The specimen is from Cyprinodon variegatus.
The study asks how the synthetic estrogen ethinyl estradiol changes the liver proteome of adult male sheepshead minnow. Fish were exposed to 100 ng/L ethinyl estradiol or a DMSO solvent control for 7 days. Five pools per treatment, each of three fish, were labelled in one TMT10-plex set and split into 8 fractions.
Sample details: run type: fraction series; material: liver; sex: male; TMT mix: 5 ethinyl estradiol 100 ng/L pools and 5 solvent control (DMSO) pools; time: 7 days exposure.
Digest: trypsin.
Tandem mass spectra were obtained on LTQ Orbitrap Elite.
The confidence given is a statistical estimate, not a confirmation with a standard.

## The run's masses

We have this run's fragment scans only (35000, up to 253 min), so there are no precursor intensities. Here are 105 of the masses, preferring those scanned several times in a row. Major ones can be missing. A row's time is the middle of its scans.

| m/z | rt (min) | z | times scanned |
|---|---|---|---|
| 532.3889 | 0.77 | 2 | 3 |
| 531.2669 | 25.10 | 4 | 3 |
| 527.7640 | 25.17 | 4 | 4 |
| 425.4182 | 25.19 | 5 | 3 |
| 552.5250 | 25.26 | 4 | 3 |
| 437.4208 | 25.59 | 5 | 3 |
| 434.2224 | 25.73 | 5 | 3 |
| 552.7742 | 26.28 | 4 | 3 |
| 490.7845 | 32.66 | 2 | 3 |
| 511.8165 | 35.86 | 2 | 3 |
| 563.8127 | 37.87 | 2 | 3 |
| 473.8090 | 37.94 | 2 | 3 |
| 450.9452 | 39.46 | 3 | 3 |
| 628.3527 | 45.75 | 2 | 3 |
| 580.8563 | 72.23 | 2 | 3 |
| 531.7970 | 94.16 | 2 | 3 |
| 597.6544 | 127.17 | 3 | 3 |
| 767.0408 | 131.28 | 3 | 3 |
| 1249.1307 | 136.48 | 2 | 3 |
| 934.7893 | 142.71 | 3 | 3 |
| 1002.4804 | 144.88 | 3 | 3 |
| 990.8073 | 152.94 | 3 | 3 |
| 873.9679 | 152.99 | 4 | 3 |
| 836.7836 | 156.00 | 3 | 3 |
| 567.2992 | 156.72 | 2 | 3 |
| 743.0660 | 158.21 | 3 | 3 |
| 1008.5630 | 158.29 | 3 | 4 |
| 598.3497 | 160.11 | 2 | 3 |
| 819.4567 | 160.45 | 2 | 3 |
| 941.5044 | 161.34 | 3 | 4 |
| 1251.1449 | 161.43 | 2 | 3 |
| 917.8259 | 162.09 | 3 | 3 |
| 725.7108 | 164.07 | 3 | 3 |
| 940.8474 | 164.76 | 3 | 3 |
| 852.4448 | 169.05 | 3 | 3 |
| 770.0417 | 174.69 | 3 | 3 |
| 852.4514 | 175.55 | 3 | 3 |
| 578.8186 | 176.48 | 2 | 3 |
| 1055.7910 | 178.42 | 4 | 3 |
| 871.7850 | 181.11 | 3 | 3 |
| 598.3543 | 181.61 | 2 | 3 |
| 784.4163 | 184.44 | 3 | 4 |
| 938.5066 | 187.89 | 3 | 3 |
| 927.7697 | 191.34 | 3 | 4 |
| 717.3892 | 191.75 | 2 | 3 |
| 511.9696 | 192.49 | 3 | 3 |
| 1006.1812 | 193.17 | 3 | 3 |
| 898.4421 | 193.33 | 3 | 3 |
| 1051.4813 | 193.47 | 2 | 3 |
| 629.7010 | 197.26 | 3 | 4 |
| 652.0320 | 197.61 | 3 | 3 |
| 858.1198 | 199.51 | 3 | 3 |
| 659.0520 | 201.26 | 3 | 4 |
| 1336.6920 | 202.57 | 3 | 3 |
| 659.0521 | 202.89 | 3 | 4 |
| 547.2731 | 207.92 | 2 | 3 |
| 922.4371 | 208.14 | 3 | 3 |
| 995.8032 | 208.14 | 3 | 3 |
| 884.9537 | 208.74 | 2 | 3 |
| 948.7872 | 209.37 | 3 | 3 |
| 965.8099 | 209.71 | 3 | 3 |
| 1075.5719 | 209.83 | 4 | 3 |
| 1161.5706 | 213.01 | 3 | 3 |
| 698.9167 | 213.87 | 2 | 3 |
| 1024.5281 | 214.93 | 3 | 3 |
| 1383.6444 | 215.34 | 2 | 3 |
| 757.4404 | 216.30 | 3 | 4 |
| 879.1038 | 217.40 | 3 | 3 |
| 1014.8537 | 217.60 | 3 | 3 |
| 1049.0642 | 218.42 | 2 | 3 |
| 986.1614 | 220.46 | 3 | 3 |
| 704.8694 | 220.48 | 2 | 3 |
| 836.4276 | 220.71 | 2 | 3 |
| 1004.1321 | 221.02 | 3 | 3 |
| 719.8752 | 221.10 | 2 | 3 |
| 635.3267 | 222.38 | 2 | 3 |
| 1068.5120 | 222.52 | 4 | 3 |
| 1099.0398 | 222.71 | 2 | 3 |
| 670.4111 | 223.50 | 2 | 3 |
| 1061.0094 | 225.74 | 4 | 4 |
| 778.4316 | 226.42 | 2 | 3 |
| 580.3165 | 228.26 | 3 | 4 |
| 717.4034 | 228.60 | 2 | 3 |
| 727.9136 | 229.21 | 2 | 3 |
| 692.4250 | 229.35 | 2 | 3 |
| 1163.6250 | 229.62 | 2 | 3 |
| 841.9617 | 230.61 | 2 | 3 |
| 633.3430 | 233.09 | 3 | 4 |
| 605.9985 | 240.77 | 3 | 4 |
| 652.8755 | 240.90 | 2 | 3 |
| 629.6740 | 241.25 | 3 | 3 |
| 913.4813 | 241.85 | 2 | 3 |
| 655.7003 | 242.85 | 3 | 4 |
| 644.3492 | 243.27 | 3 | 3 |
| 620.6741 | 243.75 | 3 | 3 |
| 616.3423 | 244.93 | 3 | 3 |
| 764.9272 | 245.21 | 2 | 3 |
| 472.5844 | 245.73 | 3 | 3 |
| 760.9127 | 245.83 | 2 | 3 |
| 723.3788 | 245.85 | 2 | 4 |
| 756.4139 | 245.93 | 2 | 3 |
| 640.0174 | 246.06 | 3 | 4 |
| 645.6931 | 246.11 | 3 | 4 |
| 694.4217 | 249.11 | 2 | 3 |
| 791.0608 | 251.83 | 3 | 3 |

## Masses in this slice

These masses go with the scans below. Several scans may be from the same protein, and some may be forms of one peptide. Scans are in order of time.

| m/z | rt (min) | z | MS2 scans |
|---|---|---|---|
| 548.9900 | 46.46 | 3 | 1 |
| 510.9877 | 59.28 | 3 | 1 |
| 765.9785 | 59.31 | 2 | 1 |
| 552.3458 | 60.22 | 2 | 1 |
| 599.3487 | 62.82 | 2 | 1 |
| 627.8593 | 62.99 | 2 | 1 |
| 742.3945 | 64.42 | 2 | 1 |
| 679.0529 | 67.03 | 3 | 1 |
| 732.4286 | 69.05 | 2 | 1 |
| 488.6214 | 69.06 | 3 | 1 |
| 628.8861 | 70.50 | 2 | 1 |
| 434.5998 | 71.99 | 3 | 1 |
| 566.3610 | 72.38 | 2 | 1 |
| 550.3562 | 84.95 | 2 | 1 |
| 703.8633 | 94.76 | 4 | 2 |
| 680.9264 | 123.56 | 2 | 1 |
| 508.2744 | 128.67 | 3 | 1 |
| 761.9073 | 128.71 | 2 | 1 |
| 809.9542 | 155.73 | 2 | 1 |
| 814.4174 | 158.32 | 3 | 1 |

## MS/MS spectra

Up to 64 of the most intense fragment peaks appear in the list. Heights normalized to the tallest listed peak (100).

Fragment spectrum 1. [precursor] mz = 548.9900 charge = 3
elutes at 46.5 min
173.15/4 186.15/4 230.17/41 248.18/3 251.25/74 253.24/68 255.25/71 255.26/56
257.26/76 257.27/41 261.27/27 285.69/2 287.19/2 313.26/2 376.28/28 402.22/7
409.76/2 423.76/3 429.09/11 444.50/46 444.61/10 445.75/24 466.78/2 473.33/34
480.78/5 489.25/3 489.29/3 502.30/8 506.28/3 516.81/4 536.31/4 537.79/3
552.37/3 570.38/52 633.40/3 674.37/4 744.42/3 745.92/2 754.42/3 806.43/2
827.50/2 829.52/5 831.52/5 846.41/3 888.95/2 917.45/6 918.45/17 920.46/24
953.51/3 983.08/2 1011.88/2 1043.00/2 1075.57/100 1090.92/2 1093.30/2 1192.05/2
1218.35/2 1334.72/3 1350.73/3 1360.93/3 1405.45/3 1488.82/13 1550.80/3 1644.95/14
Suggested sequence: [+229.1629]-GDSK[+229.1629]NDPPK[+229.1629] (very high, 99%)
Source protein: Elongation factor 1-alpha (A0A3Q2DBM8)
Fragment annotation:
mz,ion
1075.57,b6
570.38,y3
230.17,cleaved tag
473.33,y2
376.28,y1
1644.95,precursor
402.22,b2
480.78,b5(2+)
674.37,internal DSK[+229.1629]N
423.76,b4(2+)
489.25,b3
552.37,y3-H2O
287.19,b1
285.69,y3(2+)

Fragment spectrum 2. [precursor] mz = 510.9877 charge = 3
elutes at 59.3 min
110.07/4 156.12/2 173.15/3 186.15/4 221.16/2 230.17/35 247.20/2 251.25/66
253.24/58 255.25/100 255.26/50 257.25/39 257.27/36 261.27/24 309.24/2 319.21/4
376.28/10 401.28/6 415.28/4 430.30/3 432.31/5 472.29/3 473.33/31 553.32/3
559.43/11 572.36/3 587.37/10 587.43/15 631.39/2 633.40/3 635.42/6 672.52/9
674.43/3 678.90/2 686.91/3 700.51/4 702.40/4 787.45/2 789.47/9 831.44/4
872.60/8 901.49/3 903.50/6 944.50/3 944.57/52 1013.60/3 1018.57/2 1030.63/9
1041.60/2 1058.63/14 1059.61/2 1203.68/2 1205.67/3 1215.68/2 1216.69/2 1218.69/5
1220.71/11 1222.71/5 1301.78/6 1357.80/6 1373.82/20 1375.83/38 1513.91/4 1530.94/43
Suggested sequence: [+229.1629]-K[+229.1629]LEDNPK[+229.1629] (very high, 99%)
Source protein: Elongation factor 1-alpha (A0A3Q2DBM8)
Fragment annotation:
mz,ion
944.57,b4
1530.94,precursor
230.17,cleaved tag
473.33,y2
587.43,b1
1058.63,b5
559.43,a1
376.28,y1
587.37,y3
1030.63,a5
672.52,a2
702.40,y4
700.51,b2
415.28,b3(2+)
831.44,y5
1041.60,b5-NH3

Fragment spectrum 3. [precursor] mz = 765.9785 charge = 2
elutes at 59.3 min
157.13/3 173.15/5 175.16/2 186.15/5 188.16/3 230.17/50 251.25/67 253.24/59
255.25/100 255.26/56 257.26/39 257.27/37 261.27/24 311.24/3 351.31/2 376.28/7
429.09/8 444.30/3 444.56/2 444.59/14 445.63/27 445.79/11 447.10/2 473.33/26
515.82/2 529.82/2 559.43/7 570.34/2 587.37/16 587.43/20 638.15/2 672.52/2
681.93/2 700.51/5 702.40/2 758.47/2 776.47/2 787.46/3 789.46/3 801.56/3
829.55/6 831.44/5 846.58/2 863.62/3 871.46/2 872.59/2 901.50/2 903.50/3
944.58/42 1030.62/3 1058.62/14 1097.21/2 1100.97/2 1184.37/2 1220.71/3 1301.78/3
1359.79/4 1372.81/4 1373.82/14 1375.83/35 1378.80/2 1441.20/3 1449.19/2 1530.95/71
Same neutral mass as scan 2, in a different charge state and at about the same time. The peaks in common include scan 2's b2, b4, b5, y1, y2, y3, y4 and y5.
Suggested sequence: [+229.1629]-K[+229.1629]LEDNPK[+229.1629] (very high, 99%)
Source protein: Elongation factor 1-alpha (A0A3Q2DBM8)
Fragment annotation:
mz,ion
1530.95,precursor
230.17,cleaved tag
944.58,b4
473.33,y2
587.43,b1
587.37,y3
1058.62,b5
559.43,a1
376.28,y1
829.55,b3
700.51,b2
831.44,y5
801.56,a3
1030.62,a5
702.40,y4
672.52,a2
529.82,b5(2+)
570.34,y3-NH3

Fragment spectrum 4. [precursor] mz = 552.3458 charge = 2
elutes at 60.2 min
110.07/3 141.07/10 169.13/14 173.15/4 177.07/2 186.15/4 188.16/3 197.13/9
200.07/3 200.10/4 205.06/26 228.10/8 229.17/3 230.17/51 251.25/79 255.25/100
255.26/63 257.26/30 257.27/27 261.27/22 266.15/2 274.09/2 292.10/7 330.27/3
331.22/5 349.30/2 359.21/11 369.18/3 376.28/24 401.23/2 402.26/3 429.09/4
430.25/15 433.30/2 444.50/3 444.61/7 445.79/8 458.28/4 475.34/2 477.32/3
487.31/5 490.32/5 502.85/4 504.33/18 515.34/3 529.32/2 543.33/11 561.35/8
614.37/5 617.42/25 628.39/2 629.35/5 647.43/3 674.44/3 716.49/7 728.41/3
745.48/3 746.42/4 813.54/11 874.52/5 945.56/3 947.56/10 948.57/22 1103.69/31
Suggested sequence: [+229.1629]-EALAGGK[+229.1629] (high, 90%)
Source protein: Lysyl oxidase homolog (A0A3Q2CA14)
Fragment annotation:
mz,ion
230.17,cleaved tag
376.28,y1
430.25,b2
543.33,b3
359.21,b1
561.35,y4
490.32,y3
331.22,a1
614.37,b4
515.34,a3
402.26,a2
674.44,y5
745.48,y6
728.41,b6
433.30,y2

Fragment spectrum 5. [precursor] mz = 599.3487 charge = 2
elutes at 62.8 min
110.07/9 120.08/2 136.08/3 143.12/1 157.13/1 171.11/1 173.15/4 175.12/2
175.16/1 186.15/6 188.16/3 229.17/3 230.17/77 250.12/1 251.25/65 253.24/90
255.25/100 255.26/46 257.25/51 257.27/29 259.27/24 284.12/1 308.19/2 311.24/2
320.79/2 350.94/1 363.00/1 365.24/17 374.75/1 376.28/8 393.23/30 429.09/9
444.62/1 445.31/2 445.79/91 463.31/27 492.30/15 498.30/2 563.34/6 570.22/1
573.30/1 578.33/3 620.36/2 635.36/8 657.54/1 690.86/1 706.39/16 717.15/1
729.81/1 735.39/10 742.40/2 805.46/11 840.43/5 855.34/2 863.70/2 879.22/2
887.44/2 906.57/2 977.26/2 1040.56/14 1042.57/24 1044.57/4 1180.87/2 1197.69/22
Suggested sequence: [+229.1629]-YVAGDSK[+229.1629] (very high, 99%)
Source protein: Elongation factor 1-alpha (A0A3Q2DBM8)
Fragment annotation:
mz,ion
230.17,cleaved tag
393.23,b1
463.31,y2
1197.69,precursor
365.24,a1
706.39,y5
492.30,b2
805.46,y6
735.39,b5
635.36,y4
376.28,y1
563.34,b3
578.33,y3
136.08,immonium Y
620.36,b4

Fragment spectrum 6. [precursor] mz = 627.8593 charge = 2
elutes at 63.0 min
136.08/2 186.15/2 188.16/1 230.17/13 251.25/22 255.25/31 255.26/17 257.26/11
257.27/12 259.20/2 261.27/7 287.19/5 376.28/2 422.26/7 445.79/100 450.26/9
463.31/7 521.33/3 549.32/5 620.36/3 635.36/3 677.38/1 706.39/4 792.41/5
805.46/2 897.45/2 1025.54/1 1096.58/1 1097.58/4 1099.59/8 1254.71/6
Against scan 5, the neutral mass is about 57.02 Da heavier. Shared peaks include scan 5's y1, y2, y4, y5 and y6. Shifted by that mass: that scan's b1 to 450.26 (b2 here), b2 to 549.32 (b3 here), b3 to 620.36 (b4 here), b4 to 677.38 (b5 here), b5 to 792.41 (b6 here).
Suggested sequence: [+229.1629]-GYVAGDSK[+229.1629] (very high, 99%)
Source protein: Elongation factor 1-alpha (A0A3Q2DBM8)
Fragment annotation:
mz,ion
230.17,cleaved tag
450.26,b2
463.31,y2
422.26,a2
1254.71,precursor
792.41,b6
549.32,b3
287.19,b1
706.39,y5
635.36,y4
521.33,a3
620.36,b4
376.28,y1
136.08,immonium Y
805.46,y6
259.20,a1
677.38,b5

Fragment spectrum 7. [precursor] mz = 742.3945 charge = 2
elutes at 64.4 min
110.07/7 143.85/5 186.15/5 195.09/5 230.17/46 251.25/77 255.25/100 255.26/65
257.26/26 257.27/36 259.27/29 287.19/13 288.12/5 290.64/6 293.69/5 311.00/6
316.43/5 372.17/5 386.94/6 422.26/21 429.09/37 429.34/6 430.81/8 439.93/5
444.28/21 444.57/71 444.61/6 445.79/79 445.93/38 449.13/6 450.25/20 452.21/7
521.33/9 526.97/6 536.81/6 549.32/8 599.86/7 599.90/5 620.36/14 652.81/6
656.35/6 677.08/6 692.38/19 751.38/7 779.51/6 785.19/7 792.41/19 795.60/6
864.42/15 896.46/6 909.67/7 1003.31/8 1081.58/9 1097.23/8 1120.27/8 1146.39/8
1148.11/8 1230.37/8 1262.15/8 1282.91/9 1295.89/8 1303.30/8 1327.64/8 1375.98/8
Against scan 6, the neutral mass is about 229.07 Da heavier. The peaks in common include that scan's b1, b2, b3, b4 and b6. Moved by the same mass: scan 6's y2 to 692.38 (y4 here), y4 to 864.42 (y6 here).
Suggested sequence: [+229.1629]-GYVAGDSK[+229.1629]ND (moderate, 65%)
Source protein: Elongation factor 1-alpha (A0A3Q2DBM8), if the peptide is right
Fragment annotation:
mz,ion
230.17,cleaved tag
422.26,a2
450.25,b2
792.41,b6
692.38,y4
864.42,y6
620.36,b4
287.19,b1
521.33,a3
549.32,b3

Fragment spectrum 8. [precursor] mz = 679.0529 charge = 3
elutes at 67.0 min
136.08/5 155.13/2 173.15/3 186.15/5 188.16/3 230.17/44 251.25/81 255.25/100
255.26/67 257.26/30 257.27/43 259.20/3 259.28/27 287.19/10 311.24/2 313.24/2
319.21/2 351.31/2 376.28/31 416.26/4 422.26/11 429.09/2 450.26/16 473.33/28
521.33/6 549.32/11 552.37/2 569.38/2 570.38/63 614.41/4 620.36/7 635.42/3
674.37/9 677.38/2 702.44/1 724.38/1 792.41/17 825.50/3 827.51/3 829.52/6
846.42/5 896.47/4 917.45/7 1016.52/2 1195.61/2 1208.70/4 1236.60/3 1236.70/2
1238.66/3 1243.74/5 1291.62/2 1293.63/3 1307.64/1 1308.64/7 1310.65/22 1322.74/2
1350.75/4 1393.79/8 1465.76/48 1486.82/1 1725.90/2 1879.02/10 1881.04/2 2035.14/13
Against scan 1, this peptide measures about 390.19 Da heavier. The peaks in common include scan 1's b1, y1, y2 and y3. Moved by the same mass: scan 1's b2 to 792.41 (b6 here).
Suggested sequence: [+229.1629]-GYVAGDSK[+229.1629]NDPPK[+229.1629] (very high, 99%)
Source protein: Elongation factor 1-alpha (A0A3Q2DBM8)
Fragment annotation:
mz,ion
570.38,y3
230.17,cleaved tag
376.28,y1
473.33,y2
792.41,b6
450.26,b2
2035.14,precursor
549.32,b3
422.26,a2
287.19,b1
674.37,internal DSK[+229.1629]N
620.36,b4
521.33,a3
136.08,immonium Y
1243.74,y7
1208.70,a8
1350.75,b9
259.20,a1
1236.70,b8
552.37,y3-H2O
677.38,b5
1322.74,a9
724.38,b10-H2O(2+)
1486.82,y10

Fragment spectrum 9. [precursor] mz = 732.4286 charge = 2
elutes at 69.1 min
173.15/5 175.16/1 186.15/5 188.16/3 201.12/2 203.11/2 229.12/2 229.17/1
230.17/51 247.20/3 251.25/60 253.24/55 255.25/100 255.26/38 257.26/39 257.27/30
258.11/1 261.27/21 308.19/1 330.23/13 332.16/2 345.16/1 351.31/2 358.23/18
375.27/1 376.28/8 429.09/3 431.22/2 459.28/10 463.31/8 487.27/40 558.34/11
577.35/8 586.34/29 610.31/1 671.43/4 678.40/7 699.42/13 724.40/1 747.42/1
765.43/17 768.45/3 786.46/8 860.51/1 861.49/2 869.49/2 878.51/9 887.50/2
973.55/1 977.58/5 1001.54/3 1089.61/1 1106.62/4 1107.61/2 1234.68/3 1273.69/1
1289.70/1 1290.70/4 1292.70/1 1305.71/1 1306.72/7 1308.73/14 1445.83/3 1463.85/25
Suggested sequence: [+229.1629]-QEVISTNSK[+229.1629] (very high, 99%)
Source protein: Small ribosomal subunit protein RACK1 (A0A3Q2DCN2)
Fragment annotation:
mz,ion
230.17,cleaved tag
487.27,b2
586.34,b3
1463.85,precursor
358.23,b1
765.43,y5
699.42,b4
330.23,a1
558.34,a3
459.28,a2
878.51,y6
463.31,y2
376.28,y1
577.35,y3
786.46,b5
678.40,y4
977.58,y7
671.43,a4
1106.62,y8
768.45,b5-H2O
1001.54,b7
887.50,b6
861.49,y6-NH3
869.49,b6-H2O
747.42,y5-H2O
973.55,a7
860.51,y6-H2O
1089.61,y8-NH3

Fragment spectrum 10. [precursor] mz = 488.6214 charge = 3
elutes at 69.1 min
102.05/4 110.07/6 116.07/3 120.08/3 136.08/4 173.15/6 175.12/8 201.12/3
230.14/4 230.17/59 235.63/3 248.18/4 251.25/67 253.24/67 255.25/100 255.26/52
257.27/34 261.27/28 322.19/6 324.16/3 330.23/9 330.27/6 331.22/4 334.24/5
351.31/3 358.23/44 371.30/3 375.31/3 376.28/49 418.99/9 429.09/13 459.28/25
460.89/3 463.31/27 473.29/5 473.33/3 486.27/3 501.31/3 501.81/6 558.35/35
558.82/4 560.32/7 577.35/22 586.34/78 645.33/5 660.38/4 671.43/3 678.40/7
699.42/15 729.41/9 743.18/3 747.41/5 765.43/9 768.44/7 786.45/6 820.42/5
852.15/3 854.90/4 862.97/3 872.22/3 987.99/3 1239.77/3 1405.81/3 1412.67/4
The same neutral mass as scan 9, in a different charge state and at about the same time. Shared peaks include that scan's b3, b4, b5, y1, y2, y3, y4 and y5.
Suggested sequence: [+229.1629]-QEVISTNSK[+229.1629] (very high, 99%)
Source protein: Small ribosomal subunit protein RACK1 (A0A3Q2DCN2)
Fragment annotation:
mz,ion
586.34,b3
230.17,cleaved tag
376.28,y1
358.23,b1
558.35,a3
463.31,y2
459.28,a2
577.35,y3
699.42,b4
330.23,a1
765.43,y5
678.40,y4
560.32,y3-NH3
768.44,b5-H2O
786.45,b5
747.41,y5-H2O
102.05,immonium E
660.38,y4-H2O
671.43,a4

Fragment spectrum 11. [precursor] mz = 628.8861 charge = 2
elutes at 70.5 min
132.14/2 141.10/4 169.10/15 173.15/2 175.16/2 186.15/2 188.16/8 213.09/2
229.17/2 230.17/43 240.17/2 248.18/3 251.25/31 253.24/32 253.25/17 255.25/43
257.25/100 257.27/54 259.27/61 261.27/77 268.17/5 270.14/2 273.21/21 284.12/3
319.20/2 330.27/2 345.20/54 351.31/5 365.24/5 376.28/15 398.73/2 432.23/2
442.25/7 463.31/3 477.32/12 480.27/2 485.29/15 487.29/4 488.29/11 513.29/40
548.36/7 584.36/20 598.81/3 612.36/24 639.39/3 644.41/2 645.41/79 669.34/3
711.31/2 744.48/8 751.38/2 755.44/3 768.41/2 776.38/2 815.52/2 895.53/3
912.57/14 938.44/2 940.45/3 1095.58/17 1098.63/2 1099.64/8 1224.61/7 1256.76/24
Suggested sequence: [+229.1629]-DPAVPATK[+229.1629] (very high, 99%)
Source protein: Vitellogenin domain-containing protein (A0A3Q2FF28)
Fragment annotation:
mz,ion
645.41,y4
345.20,b1
230.17,cleaved tag
513.29,b3
1256.76,precursor
612.36,b4
584.36,a4
485.29,a3
376.28,y1
912.57,y7
477.32,y2
744.48,y5
442.25,b2
548.36,y3
268.17,internal PAV
815.52,y6
270.14,internal PAT

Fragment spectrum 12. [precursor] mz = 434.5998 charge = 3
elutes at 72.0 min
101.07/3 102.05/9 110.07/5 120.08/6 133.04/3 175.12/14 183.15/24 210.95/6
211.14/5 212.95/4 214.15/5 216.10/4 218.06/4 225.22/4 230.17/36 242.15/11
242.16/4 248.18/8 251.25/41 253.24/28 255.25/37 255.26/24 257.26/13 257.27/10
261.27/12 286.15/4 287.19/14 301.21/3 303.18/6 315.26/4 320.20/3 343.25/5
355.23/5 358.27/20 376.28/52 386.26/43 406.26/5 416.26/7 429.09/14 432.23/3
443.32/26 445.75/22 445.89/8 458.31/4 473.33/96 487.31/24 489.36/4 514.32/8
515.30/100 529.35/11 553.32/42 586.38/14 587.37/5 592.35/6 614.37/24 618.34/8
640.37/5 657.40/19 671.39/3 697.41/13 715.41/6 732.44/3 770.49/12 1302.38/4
Suggested sequence: [+229.1629]-GVEVTNPK[+229.1629] (very high, 99%)
Source protein: Anion exchange protein (A0A3Q2D550)
Fragment annotation:
mz,ion
515.30,b3
473.33,y2
376.28,y1
386.26,b2
230.17,cleaved tag
614.37,b4
487.31,a3
358.27,a2
586.38,a4
287.19,b1
697.41,b5-H2O
102.05,immonium E
715.41,b5
587.37,y3
216.10,internal TN
671.39,y4-NH3

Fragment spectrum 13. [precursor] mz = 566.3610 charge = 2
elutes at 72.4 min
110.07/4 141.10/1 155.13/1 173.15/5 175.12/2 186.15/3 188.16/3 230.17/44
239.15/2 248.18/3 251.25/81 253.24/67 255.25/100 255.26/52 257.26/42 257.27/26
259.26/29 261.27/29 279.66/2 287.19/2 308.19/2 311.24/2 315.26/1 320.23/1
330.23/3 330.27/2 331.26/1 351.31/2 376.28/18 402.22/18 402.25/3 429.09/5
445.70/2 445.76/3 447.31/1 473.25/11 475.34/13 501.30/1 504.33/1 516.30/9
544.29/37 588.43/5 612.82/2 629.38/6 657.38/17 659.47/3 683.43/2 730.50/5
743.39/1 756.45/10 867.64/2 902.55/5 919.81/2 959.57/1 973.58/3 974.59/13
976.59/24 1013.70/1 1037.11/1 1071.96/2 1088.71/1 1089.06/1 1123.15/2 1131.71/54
Suggested sequence: [+229.1629]-GDAAIVK[+229.1629] (very high, 99%)
Source protein: Elongation factor 1-alpha (A0A3Q2DBM8)
Fragment annotation:
mz,ion
1131.71,precursor
230.17,cleaved tag
544.29,b4
402.22,b2
376.28,y1
657.38,b5
475.34,y2
473.25,b3
756.45,b6
516.30,a4
629.38,a5
730.50,y5
588.43,y3
659.47,y4
330.23,y4(2+)
287.19,b1

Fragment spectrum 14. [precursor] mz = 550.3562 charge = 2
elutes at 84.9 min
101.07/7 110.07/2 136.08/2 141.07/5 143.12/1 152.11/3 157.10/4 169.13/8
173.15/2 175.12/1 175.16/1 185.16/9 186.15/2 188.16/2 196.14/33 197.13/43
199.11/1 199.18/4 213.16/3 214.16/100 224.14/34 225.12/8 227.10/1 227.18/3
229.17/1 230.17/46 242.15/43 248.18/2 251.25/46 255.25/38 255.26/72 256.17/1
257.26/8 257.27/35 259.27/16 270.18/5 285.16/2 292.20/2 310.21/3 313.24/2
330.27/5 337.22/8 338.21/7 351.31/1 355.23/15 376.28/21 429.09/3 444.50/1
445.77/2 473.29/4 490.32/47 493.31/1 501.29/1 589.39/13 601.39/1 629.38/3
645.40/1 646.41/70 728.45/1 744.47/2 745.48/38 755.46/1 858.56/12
Suggested sequence: QLIVGVNK[+229.1629] (very high, 99%)
Source protein: Elongation factor 1-alpha (A0A3Q2DBM8)
Fragment annotation:
mz,ion
214.16,a2
646.41,y4
490.32,y2
230.17,cleaved tag
242.15,b2
745.48,y5
224.14,b2-H2O
376.28,y1
355.23,b3
589.39,y3
858.56,y6
185.16,internal IV-CO
337.22,b3-H2O
225.12,b2-NH3
338.21,b3-NH3
101.07,a1
270.18,internal IVG
157.10,internal VG
199.18,internal LI-CO
473.29,y2-NH3
227.18,internal LI
629.38,y4-NH3
213.16,internal IV
493.31,b5-H2O
256.17,internal VGV
728.45,y5-NH3

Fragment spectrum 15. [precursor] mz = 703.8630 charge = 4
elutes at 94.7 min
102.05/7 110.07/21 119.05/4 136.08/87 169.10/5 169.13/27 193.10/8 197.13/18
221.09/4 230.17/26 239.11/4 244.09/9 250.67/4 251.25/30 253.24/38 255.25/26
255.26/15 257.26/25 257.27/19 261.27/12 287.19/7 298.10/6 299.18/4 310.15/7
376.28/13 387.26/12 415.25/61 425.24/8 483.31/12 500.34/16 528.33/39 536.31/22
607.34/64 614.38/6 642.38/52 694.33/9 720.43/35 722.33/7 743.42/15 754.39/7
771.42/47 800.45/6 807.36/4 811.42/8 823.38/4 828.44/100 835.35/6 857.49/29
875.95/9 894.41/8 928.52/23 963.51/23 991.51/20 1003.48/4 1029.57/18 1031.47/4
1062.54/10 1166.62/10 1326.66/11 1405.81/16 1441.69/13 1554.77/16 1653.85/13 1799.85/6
Suggested sequence: [+229.1629]-GQINEGYAPVLDC[+57.0215]HTAHIAC[+57.0215]K[+229.1629] (very high, 99%)
Source protein: Elongation factor 1-alpha (A0A3Q2DBM8)
Fragment annotation:
mz,ion
828.44,b6
136.08,immonium Y
607.34,y3
415.25,b2
642.38,b4
771.42,b5
528.33,b3
720.43,y4
857.49,y5
169.13,internal PV-CO
230.17,cleaved tag
928.52,y6
963.51,a7
536.31,y2
110.07,immonium H
991.51,b7
197.13,internal PV
1029.57,y7
1554.77,y11
500.34,a3
743.42,a5
1653.85,y12
376.28,y1
1441.69,y10
387.26,a2
1326.66,y9
1062.54,b8
1166.62,y8
244.09,internal NE
875.95,y13(2+)
811.42,b6-NH3
425.24,internal PVLD
193.10,internal GY-CO
287.19,b1
310.15,internal HTA
102.05,immonium E
722.33,internal PVLDC[+57.0215]H
754.39,b5-NH3
298.10,internal C[+57.0215]H
614.38,a4
800.45,a6
169.10,internal AP
239.11,internal HT
221.09,internal GY

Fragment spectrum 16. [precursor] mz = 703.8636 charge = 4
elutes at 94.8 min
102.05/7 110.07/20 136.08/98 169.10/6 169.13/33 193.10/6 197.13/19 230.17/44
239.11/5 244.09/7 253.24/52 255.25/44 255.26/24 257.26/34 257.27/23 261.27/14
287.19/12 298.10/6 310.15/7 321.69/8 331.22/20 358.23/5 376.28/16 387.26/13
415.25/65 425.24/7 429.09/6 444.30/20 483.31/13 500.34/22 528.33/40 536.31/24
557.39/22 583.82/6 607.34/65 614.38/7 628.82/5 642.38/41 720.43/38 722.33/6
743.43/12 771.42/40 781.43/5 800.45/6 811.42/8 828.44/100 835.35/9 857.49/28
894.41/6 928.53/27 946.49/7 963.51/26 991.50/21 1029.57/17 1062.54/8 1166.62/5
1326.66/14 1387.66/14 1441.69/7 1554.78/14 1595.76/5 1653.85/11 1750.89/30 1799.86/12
The same precursor as scan 15 and at about the same time. Shared peaks include that scan's y4, y5, y6, y7, y8, y9, y10 and y11.
Suggested sequence: [+229.1629]-GQINEGYAPVLDC[+57.0215]HTAHIAC[+57.0215]K[+229.1629] (very high, 99%)
Source protein: Elongation factor 1-alpha (A0A3Q2DBM8)
Fragment annotation:
mz,ion
828.44,b6
136.08,immonium Y
415.25,b2
607.34,y3
230.17,cleaved tag
642.38,b4
528.33,b3
771.42,b5
720.43,y4
169.13,internal PV-CO
1750.89,y13
857.49,y5
928.53,y6
963.51,a7
536.31,y2
500.34,a3
991.50,b7
110.07,immonium H
197.13,internal PV
1029.57,y7
376.28,y1
1326.66,y9
1554.78,y11
387.26,a2
287.19,b1
743.43,a5
811.42,b6-NH3
1062.54,b8
614.38,a4
1441.69,y10
310.15,internal HTA
425.24,internal PVLD
102.05,immonium E
244.09,internal NE
169.10,internal AP
298.10,internal C[+57.0215]H
800.45,a6
583.82,y8(2+)
722.33,internal PVLDC[+57.0215]H
239.11,internal HT
1166.62,y8

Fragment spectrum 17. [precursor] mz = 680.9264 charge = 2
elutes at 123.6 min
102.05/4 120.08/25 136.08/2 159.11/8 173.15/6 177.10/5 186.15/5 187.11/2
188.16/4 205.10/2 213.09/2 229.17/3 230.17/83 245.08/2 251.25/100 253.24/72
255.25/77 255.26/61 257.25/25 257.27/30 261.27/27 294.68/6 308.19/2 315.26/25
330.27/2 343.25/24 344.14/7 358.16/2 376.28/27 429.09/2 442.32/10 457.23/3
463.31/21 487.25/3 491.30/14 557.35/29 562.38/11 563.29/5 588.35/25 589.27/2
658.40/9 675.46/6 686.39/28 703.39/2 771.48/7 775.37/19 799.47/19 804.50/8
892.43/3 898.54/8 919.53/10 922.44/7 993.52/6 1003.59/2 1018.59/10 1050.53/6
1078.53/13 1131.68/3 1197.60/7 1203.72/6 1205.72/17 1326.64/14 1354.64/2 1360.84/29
Suggested sequence: [+229.1629]-IVDELVSK[+229.1629] (very high, 99%)
Source protein: Anion exchange protein (A0A3Q2D550)
Fragment annotation:
mz,ion
230.17,cleaved tag
557.35,b3
1360.84,precursor
686.39,b4
376.28,y1
315.26,a1
343.25,b1
463.31,y2
799.47,b5
562.38,y3
919.53,y6
442.32,b2
1018.59,y7
658.40,a4
804.50,y5
898.54,b6
771.48,a5
344.14,internal VDE
675.46,y4
102.05,immonium E
457.23,internal VDEL
358.16,internal DEL

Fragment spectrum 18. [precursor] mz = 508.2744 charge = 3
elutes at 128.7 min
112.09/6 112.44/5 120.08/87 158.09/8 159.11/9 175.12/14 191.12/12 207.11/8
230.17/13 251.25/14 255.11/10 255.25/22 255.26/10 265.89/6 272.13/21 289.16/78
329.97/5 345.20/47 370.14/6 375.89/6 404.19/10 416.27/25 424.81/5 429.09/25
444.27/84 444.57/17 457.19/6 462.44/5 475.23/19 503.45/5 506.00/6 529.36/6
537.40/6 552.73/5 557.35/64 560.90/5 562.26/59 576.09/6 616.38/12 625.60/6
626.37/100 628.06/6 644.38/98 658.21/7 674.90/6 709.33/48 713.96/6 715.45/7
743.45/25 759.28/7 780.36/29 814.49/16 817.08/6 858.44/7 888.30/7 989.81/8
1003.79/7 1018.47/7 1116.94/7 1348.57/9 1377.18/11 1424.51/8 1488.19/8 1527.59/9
Suggested sequence: [+229.1629]-DVLSVAFSADNR (very high, 99%)
Source protein: Small ribosomal subunit protein RACK1 (A0A3Q2DCN2)
Fragment annotation:
mz,ion
626.37,b4-H2O
644.38,b4
120.08,immonium F
444.27,b2
289.16,y2
557.35,b3
562.26,y5
709.33,y6
345.20,b1
780.36,y7
743.45,b5
416.27,a2
272.13,y2-NH3
475.23,y4
814.49,b6
175.12,y1
230.17,cleaved tag
616.38,a4
404.19,y3
158.09,y1-NH3
715.45,a5
529.36,a3
112.09,immonium R-NH3

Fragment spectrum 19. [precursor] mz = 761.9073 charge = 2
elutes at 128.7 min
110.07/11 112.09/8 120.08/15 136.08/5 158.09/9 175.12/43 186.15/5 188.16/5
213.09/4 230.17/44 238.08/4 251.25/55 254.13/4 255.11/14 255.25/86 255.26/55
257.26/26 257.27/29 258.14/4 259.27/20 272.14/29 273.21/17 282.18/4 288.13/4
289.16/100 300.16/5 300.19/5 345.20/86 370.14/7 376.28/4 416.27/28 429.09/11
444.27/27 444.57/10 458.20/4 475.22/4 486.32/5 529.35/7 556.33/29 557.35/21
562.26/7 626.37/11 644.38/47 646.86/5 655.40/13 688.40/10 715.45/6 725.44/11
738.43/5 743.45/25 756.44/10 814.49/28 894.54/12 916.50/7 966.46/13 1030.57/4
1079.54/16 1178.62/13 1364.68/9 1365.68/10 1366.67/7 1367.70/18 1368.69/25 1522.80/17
The same neutral mass as scan 18, in a different charge state and at about the same time. Shared peaks include that scan's b3, b4, b5, b6, y1, y2, y4 and y5.
Suggested sequence: [+229.1629]-DVLSVAFSADNR (very high, 99%)
Source protein: Small ribosomal subunit protein RACK1 (A0A3Q2DCN2)
Fragment annotation:
mz,ion
289.16,y2
345.20,b1
644.38,b4
230.17,cleaved tag
175.12,y1
272.14,y2-NH3
814.49,b6
416.27,a2
444.27,b2
743.45,b5
557.35,b3
1079.54,y10
120.08,immonium F
1178.62,y11
966.46,y9
626.37,b4-H2O
725.44,b5-H2O
158.09,y1-NH3
112.09,immonium R-NH3
529.35,a3
562.26,y5
715.45,a5
300.19,internal VLS
258.14,internal SVA
282.18,internal VLS-H2O
475.22,y4
458.20,y4-NH3
1030.57,b8-H2O

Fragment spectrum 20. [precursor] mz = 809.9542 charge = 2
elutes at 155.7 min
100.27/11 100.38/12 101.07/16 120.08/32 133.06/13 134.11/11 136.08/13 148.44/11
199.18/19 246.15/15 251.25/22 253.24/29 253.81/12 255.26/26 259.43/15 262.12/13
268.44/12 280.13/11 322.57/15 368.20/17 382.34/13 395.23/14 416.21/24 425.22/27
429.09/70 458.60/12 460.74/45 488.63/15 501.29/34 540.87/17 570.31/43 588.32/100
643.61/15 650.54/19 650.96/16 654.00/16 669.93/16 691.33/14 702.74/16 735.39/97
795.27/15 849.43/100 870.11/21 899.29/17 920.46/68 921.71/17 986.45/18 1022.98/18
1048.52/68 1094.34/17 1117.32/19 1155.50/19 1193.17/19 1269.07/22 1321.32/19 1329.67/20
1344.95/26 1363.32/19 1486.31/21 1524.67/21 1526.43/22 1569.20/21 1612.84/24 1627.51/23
Suggested sequence: [+229.1629]-AAESFNAQVIILN (very high, 99%)
Source protein: Elongation factor 1-alpha (A0A3Q2DBM8)
Fragment annotation:
mz,ion
588.32,b4
849.43,b6
735.39,b5
920.46,b7
1048.52,b8
570.31,b4-H2O
501.29,b3
120.08,immonium F
101.07,immonium Q
246.15,y2
133.06,y1

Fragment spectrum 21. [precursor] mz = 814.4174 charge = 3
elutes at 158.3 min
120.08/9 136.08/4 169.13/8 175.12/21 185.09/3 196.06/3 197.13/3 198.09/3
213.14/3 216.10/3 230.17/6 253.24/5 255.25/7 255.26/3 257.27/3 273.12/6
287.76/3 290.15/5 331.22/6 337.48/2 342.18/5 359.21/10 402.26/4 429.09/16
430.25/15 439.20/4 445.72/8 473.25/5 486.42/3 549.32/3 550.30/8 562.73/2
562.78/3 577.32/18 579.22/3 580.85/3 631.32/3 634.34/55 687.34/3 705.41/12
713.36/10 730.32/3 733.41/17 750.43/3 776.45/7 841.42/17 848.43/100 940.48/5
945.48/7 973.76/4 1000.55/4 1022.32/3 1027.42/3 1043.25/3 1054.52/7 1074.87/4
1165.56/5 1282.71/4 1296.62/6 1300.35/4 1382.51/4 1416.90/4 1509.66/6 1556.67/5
Suggested sequence: [+229.1629]-EAFGVDPVTNQNVQYFLDR (very high, 99%)
Source protein: Protein-serine/threonine kinase (A0A3Q2E9Q5)
Fragment annotation:
mz,ion
848.43,b6
634.34,b4
175.12,y1
577.32,b3
733.41,b5
841.42,y6
430.25,b2
705.41,a5
359.21,b1
713.36,y5
120.08,immonium F
550.30,y4
169.13,internal PV-CO
1054.52,y8
945.48,b7
1296.62,y10
230.17,cleaved tag
331.22,a1
273.12,y2-NH3
290.15,y2
1165.56,y9-NH3
342.18,internal QNV
940.48,y7
402.26,a2
136.08,immonium Y
439.20,internal QYF
198.09,internal TN-H2O
197.13,internal PV
549.32,a3
216.10,internal TN

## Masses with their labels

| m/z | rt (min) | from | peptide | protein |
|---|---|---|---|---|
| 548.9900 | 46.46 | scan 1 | [+229.1629]-GDSK[+229.1629]NDPPK[+229.1629] | Elongation factor 1-alpha (A0A3Q2DBM8) |
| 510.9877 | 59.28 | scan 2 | [+229.1629]-K[+229.1629]LEDNPK[+229.1629] | Elongation factor 1-alpha (A0A3Q2DBM8) |
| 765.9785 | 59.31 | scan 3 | [+229.1629]-K[+229.1629]LEDNPK[+229.1629] | Elongation factor 1-alpha (A0A3Q2DBM8) |
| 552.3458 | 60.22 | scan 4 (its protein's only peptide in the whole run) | [+229.1629]-EALAGGK[+229.1629] | Lysyl oxidase homolog (A0A3Q2CA14) (rests on one peptide) |
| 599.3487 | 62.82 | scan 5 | [+229.1629]-YVAGDSK[+229.1629] | Elongation factor 1-alpha (A0A3Q2DBM8) |
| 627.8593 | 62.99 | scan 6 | [+229.1629]-GYVAGDSK[+229.1629] | Elongation factor 1-alpha (A0A3Q2DBM8) |
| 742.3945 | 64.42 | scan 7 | [+229.1629]-GYVAGDSK[+229.1629]ND (uncertain) | Elongation factor 1-alpha (A0A3Q2DBM8), if the peptide is right |
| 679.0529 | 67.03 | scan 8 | [+229.1629]-GYVAGDSK[+229.1629]NDPPK[+229.1629] | Elongation factor 1-alpha (A0A3Q2DBM8) |
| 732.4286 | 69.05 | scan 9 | [+229.1629]-QEVISTNSK[+229.1629] | Small ribosomal subunit protein RACK1 (A0A3Q2DCN2) |
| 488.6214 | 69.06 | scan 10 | [+229.1629]-QEVISTNSK[+229.1629] | Small ribosomal subunit protein RACK1 (A0A3Q2DCN2) |
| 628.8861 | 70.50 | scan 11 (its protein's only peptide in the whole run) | [+229.1629]-DPAVPATK[+229.1629] | Vitellogenin domain-containing protein (A0A3Q2FF28) (rests on one peptide) |
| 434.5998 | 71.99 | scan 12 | [+229.1629]-GVEVTNPK[+229.1629] | Anion exchange protein (A0A3Q2D550) |
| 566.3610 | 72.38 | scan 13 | [+229.1629]-GDAAIVK[+229.1629] | Elongation factor 1-alpha (A0A3Q2DBM8) |
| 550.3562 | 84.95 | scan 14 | QLIVGVNK[+229.1629] | Elongation factor 1-alpha (A0A3Q2DBM8) |
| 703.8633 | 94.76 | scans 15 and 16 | [+229.1629]-GQINEGYAPVLDC[+57.0215]HTAHIAC[+57.0215]K[+229.1629] | Elongation factor 1-alpha (A0A3Q2DBM8) |
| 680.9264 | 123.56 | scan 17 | [+229.1629]-IVDELVSK[+229.1629] | Anion exchange protein (A0A3Q2D550) |
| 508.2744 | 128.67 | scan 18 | [+229.1629]-DVLSVAFSADNR | Small ribosomal subunit protein RACK1 (A0A3Q2DCN2) |
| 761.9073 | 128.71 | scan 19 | [+229.1629]-DVLSVAFSADNR | Small ribosomal subunit protein RACK1 (A0A3Q2DCN2) |
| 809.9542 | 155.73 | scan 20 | [+229.1629]-AAESFNAQVIILN | Elongation factor 1-alpha (A0A3Q2DBM8) |
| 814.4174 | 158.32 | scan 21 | [+229.1629]-EAFGVDPVTNQNVQYFLDR | Protein-serine/threonine kinase (A0A3Q2E9Q5) |

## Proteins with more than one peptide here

- Scans 1, 2, 3, 5, 6, 8, 13, 14, 15, 16 and 20: 9 peptides of Elongation factor 1-alpha (A0A3Q2DBM8). These scans cover residues 147-154, 323-348, 351-371, 386-392 and 397-403 of its 494 residues. Scan 7 may belong here too.
- Scans 9, 10, 18 and 19: 2 peptides of Small ribosomal subunit protein RACK1 (A0A3Q2DCN2). These scans cover residues 107-118 and 272-280 of its 317 residues.
- Scans 12 and 17: 2 peptides of Anion exchange protein (A0A3Q2D550). These scans cover residues 93-100 and 587-594 of its 851 residues.